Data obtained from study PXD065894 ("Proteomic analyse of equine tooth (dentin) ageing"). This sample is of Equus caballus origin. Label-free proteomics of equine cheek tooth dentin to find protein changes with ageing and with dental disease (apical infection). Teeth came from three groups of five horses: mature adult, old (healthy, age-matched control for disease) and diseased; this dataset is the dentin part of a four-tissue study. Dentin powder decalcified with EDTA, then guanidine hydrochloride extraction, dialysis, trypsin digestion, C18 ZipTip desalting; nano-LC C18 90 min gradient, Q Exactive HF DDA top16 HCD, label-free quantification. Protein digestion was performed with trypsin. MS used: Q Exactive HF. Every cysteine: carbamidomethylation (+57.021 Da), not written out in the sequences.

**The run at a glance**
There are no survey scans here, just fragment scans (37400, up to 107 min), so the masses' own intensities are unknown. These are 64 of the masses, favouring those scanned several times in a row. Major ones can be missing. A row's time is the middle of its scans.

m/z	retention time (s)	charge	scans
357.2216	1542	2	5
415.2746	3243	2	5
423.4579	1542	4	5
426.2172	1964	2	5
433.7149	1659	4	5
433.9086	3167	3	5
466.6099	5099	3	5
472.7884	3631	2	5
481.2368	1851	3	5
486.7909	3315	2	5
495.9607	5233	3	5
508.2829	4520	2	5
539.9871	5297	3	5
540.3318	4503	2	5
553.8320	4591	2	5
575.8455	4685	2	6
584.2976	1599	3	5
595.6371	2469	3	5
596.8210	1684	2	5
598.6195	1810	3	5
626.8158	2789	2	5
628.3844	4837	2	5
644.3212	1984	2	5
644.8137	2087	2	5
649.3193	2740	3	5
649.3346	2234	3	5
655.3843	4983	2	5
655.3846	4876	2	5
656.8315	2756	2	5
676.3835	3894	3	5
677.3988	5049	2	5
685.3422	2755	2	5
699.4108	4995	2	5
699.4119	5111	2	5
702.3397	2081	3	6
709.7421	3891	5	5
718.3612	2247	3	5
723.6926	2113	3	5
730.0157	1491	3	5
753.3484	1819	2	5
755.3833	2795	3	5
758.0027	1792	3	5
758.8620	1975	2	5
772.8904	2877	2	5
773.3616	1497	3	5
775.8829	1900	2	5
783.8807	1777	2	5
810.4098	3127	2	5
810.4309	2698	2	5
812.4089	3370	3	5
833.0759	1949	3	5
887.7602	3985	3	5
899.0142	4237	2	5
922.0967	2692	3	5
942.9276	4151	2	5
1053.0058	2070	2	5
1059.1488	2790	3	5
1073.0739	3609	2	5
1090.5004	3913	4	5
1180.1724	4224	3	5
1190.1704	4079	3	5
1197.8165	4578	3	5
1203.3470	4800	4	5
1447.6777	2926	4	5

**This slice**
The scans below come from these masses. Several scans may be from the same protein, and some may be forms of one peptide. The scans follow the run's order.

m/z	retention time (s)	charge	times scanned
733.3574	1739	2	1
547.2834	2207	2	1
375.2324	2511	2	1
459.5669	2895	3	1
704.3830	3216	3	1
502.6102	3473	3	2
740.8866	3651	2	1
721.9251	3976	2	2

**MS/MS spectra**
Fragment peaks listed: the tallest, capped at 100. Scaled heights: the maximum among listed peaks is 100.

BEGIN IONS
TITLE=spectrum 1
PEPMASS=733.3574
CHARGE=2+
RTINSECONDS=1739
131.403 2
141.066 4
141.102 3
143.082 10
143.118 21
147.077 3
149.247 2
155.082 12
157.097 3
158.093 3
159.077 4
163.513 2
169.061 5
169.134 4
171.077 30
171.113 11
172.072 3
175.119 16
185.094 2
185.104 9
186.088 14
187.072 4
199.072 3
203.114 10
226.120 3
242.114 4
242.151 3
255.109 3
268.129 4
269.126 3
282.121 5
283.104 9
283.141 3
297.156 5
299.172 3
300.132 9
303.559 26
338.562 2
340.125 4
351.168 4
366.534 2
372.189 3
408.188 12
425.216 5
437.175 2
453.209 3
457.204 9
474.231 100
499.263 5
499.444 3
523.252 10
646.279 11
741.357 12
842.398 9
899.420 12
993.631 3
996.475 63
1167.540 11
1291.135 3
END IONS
Peptide: GIQGNPGPVGDP[Oxidation]GER (leaning)
Protein: Collagen alpha-2(XI) chain (COL11A2, A0A9L0SVZ6), if the peptide is right
Fragment annotation:
* 474.231 = y4+
* 996.475 = y10+
* 171.077 = internal P[Oxidation]G
* 143.118 = a2+
* 175.119 = y1+
* 186.088 = internal QG
* 899.420 = y9+
* 155.082 = internal PG
* 171.113 = b2+
* 1167.540 = y12+
* 646.279 = y6+
* 143.082 = internal P[Oxidation]G-CO
* 523.252 = internal PGPVGD
* 457.204 = y4-NH3+
* 300.132 = internal QGN
* 842.398 = y8+
* 169.061 = internal GE-H2O
* 187.072 = internal GE
* 159.077 = internal GE-CO
* 269.126 = internal GNP
* 299.172 = b3+
* 172.072 = internal GN
* 157.097 = internal VG
* 453.209 = b5-NH3+
* 242.151 = internal IQ
* 158.093 = y1-NH3+

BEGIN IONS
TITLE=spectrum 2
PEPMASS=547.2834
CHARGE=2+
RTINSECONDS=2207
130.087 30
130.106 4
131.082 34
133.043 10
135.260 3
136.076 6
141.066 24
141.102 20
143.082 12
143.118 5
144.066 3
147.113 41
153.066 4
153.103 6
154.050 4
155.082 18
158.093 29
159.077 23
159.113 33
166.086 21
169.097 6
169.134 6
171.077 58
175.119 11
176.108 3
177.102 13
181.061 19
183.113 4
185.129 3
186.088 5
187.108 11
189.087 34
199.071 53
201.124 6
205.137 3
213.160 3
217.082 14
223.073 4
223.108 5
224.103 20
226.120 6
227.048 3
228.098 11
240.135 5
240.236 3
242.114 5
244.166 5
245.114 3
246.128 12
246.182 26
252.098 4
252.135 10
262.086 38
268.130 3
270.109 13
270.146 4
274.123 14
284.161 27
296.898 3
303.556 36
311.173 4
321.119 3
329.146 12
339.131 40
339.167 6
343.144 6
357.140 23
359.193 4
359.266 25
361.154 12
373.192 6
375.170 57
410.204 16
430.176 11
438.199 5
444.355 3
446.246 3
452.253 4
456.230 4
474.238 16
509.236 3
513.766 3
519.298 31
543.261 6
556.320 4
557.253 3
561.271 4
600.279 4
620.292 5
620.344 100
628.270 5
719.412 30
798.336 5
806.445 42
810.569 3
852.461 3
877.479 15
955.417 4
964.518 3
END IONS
Peptide: ESASVTCLVK (confident)
Protein: Ig mu chain C region (IGHM, A0A3Q2H908)
Fragment annotation:
* 620.344 = y5+
* 375.170 = internal TCL
* 199.071 = b2-H2O+
* 806.445 = y7+
* 147.113 = y1+
* 189.087 = a2+
* 519.298 = y4+
* 719.412 = y6+
* 130.087 = y1-NH3+
* 246.182 = y2+
* 359.266 = y3+
* 357.140 = b4-H2O+
* 474.238 = internal VTCL
* 877.479 = y8+
* 217.082 = b2+
* 270.109 = b3-H2O+
* 361.154 = internal VTC
* 133.043 = imm C(cam)
* 343.144 = internal VTC-H2O
* 373.192 = internal CLV
* 359.193 = internal ASVT
* 964.518 = y9+
* 557.253 = b6-H2O+

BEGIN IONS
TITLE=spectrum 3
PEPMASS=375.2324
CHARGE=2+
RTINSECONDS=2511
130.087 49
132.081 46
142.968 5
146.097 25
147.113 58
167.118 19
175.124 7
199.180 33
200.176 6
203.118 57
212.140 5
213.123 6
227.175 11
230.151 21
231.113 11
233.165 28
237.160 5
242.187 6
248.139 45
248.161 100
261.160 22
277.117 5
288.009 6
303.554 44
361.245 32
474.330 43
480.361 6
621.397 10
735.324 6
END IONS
Peptide: AGIFLTK (fairly confident)
Protein: Ig mu chain C region (IGHM, A0A3Q2H908)
Fragment annotation:
* 248.161 = y2+
* 147.113 = y1+
* 130.087 = y1-NH3+
* 361.245 = y3+
* 230.151 = y2-H2O+
* 621.397 = y5+

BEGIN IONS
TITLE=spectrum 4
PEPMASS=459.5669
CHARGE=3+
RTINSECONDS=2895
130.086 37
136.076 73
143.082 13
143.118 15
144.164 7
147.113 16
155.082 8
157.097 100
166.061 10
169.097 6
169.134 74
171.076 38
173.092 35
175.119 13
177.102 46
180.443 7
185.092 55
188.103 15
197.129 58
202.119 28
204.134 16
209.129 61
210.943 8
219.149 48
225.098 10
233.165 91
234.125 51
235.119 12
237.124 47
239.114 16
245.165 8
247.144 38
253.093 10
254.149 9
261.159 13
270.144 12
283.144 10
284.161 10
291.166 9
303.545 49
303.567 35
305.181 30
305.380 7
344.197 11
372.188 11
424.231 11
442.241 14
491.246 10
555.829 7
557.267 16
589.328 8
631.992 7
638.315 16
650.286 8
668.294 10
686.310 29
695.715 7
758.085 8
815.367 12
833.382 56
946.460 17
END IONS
Peptide: SPVFLFEDHTGK (confident)
Protein: Collagen type XI alpha 1 chain (COL11A1, A0A5F5PZG0)
Fragment annotation:
* 157.097 = a2+
* 833.382 = y7+
* 185.092 = b2+
* 130.086 = y1-NH3+
* 305.181 = y3+
* 686.310 = y6+
* 946.460 = y8+
* 147.113 = y1+
* 557.267 = y5+
* 204.134 = y2+
* 442.241 = y4+
* 815.367 = y7-H2O+
* 424.231 = y4-H2O+
* 344.197 = internal PVF
* 284.161 = b3+
* 668.294 = y6-H2O+

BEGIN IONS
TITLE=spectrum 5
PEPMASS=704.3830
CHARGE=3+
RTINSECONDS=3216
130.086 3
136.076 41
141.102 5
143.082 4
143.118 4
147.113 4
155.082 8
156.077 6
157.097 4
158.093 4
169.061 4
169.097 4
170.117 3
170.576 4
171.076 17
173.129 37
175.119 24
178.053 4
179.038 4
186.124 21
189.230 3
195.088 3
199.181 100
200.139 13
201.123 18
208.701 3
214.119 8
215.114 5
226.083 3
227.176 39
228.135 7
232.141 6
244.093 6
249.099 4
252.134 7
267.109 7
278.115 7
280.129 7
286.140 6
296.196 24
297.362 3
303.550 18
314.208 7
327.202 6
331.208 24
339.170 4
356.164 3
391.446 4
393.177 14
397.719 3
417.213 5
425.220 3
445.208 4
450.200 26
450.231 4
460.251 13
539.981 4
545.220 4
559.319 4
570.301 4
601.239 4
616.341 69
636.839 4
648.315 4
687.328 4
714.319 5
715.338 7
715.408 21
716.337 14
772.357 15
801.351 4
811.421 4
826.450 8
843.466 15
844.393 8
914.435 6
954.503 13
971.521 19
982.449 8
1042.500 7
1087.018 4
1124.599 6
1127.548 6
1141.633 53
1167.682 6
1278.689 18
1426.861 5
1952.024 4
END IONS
Peptide: LLSIYNEHGIQQVGVEVGR (confident)
Protein: Collagen type XI alpha 1 chain (COL11A1, A0A5F5PZG0)
Fragment annotation:
* 199.181 = a2+
* 616.341 = y6+
* 1141.633 = y11+
* 136.076 = imm Y
* 227.176 = b2+
* 173.129 = internal LS-CO
* 331.208 = y3+
* 175.119 = y1+
* 296.196 = b3-H2O+
* 715.408 = y7+
* 971.521 = y9+
* 1278.689 = y12+
* 201.123 = internal LS
* 843.466 = y8+
* 954.503 = y9-NH3+
* 460.251 = y4+
* 200.139 = internal QV-CO
* 826.450 = b15++
* 314.208 = b3+
* 228.135 = internal QV
* 267.109 = internal EH
* 278.115 = internal YN
* 286.140 = internal GVE
* 1124.599 = y11-NH3+
* 244.093 = internal NE
* 232.141 = y2+
* 215.114 = y2-NH3+
* 157.097 = internal VG
* 158.093 = y1-NH3+
* 559.319 = y5+
* 249.099 = internal EH-H2O
* 226.083 = internal NE-H2O
* 195.088 = internal HG

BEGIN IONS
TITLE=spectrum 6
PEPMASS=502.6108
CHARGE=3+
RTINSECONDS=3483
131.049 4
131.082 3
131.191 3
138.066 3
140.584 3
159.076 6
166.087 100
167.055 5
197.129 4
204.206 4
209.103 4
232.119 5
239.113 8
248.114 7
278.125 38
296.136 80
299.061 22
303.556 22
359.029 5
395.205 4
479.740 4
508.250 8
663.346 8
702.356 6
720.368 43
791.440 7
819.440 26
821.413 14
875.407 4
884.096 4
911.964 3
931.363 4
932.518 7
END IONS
Peptide: SAHPVLDTHGVIIF (confident)
Protein: Collagen alpha-2(XI) chain (COL11A2, A0A9L0SVZ6)
Fragment annotation:
* 166.087 = y1+
* 296.136 = b3+
* 720.368 = b7+
* 278.125 = b3-H2O+
* 821.413 = b8+
* 239.113 = internal TH
* 508.250 = b10++
* 663.346 = internal PVLDTH
* 702.356 = b7-H2O+
* 159.076 = b2+
* 479.740 = b9++
* 395.205 = internal THGV
* 209.103 = internal AH
* 197.129 = internal PV
* 131.082 = a2+

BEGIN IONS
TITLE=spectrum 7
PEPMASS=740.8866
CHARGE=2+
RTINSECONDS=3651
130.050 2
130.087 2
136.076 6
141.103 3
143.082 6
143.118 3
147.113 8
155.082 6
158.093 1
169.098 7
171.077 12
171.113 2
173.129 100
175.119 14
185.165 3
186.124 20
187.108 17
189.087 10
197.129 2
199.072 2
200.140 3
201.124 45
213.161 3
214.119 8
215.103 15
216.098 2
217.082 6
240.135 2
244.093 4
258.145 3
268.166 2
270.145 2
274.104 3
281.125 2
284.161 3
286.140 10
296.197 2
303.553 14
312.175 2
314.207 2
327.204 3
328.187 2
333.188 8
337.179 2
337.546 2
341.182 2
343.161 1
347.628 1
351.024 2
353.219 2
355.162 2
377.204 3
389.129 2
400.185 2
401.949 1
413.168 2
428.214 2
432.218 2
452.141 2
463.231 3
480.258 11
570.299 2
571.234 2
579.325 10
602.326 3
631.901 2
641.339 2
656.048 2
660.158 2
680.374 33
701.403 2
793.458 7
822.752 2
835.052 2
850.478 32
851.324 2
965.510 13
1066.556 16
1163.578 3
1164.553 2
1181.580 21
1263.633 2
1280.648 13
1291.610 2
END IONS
Peptide: SIVDTN[Deamidated]GITVFGTR (confident)
Protein: Collagen type XI alpha 1 chain (COL11A1, A0A5F5PZG0)
Fragment annotation:
* 173.129 = a2+
* 201.124 = b2+
* 680.374 = y6+
* 850.478 = y8+
* 1181.580 = y11+
* 187.108 = internal VD-CO
* 1066.556 = y10+
* 215.103 = internal VD
* 175.119 = y1+
* 1280.648 = y12+
* 965.510 = y9+
* 480.258 = y4+
* 189.087 = internal DT-CO
* 286.140 = internal N[Deamidated]GI
* 579.325 = y5+
* 333.188 = y3+
* 793.458 = y7+
* 217.082 = internal DT
* 213.161 = internal IV
* 463.231 = y4-NH3+
* 185.165 = internal IV-CO
* 143.118 = internal GI-CO
* 1163.578 = y11-H2O+
* 274.104 = internal TN[Deamidated]G
* 296.197 = internal ITV-H2O
* 171.113 = internal GI
* 328.187 = internal IVD
* 199.072 = internal DT-H2O
* 1263.633 = y12-NH3+
* 314.207 = internal ITV
* 1164.553 = y11-NH3+
* 389.129 = internal DTN[Deamidated]G
* 158.093 = y1-NH3+

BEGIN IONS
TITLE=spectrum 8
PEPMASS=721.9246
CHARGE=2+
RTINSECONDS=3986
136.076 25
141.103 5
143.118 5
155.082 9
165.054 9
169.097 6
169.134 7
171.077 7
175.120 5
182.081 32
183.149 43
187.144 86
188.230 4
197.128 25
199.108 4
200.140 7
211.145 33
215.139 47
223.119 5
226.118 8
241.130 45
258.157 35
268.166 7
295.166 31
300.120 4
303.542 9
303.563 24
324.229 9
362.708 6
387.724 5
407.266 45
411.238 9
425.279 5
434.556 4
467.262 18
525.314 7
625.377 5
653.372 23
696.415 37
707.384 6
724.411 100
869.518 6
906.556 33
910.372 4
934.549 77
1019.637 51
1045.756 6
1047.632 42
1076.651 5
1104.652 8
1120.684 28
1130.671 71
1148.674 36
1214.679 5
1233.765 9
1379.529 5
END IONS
Peptide: TRPGLQAPLLTLY (confident)
Protein: Collagen alpha-2(XI) chain (COL11A2, A0A9L0SVZ6)
Fragment annotation:
* 724.411 = b7+
* 187.144 = internal LT-CO
* 934.549 = b9+
* 1130.671 = b11-H2O+
* 1019.637 = a10+
* 215.139 = internal LT
* 241.130 = b2-NH3+
* 183.149 = internal PL-CO
* 1047.632 = b10+
* 696.415 = a7+
* 1148.674 = b11+
* 258.157 = b2+
* 211.145 = internal PL
* 906.556 = a9+
* 182.081 = y1+
* 295.166 = y2+
* 1120.684 = a11+
* 136.076 = imm Y
* 197.128 = internal LT-H2O
* 653.372 = b6+
* 467.262 = internal PGLQA
* 411.238 = b8++
* 324.229 = internal PLL
* 155.082 = internal PG
* 525.314 = b5+
* 268.166 = internal PGL
* 362.708 = b7++
* 169.097 = internal AP
* 707.384 = b7-NH3+
* 425.279 = internal PLLT
* 625.377 = a6+
* 141.103 = internal AP-CO

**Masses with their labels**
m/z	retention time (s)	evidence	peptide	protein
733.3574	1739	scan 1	GIQGNPGPVGDP[Oxidation]GER (uncertain)	COL11A2, if the peptide is right
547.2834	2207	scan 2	ESASVTCLVK	IGHM
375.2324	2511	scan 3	AGIFLTK	IGHM
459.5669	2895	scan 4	SPVFLFEDHTGK	COL11A1
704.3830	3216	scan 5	LLSIYNEHGIQQVGVEVGR	COL11A1
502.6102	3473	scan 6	SAHPVLDTHGVIIF	COL11A2
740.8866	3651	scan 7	SIVDTN[Deamidated]GITVFGTR	COL11A1
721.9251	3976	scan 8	TRPGLQAPLLTLY	COL11A2

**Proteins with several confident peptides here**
- Scans 2 and 3: 2 peptides of Ig mu chain C region (IGHM, A0A3Q2H908). These scans cover residues 359-365 and 472-481 of its 601 residues.
- Scans 4, 5 and 7: 3 peptides of Collagen type XI alpha 1 chain (COL11A1, A0A5F5PZG0). These scans cover residues 115-145 and 196-209 of its 1818 residues.
- Scans 6 and 8: 2 peptides of Collagen alpha-2(XI) chain (COL11A2, A0A9L0SVZ6). These scans cover residues 92-104 and 178-191 of its 1794 residues. Scan 1 may belong here too.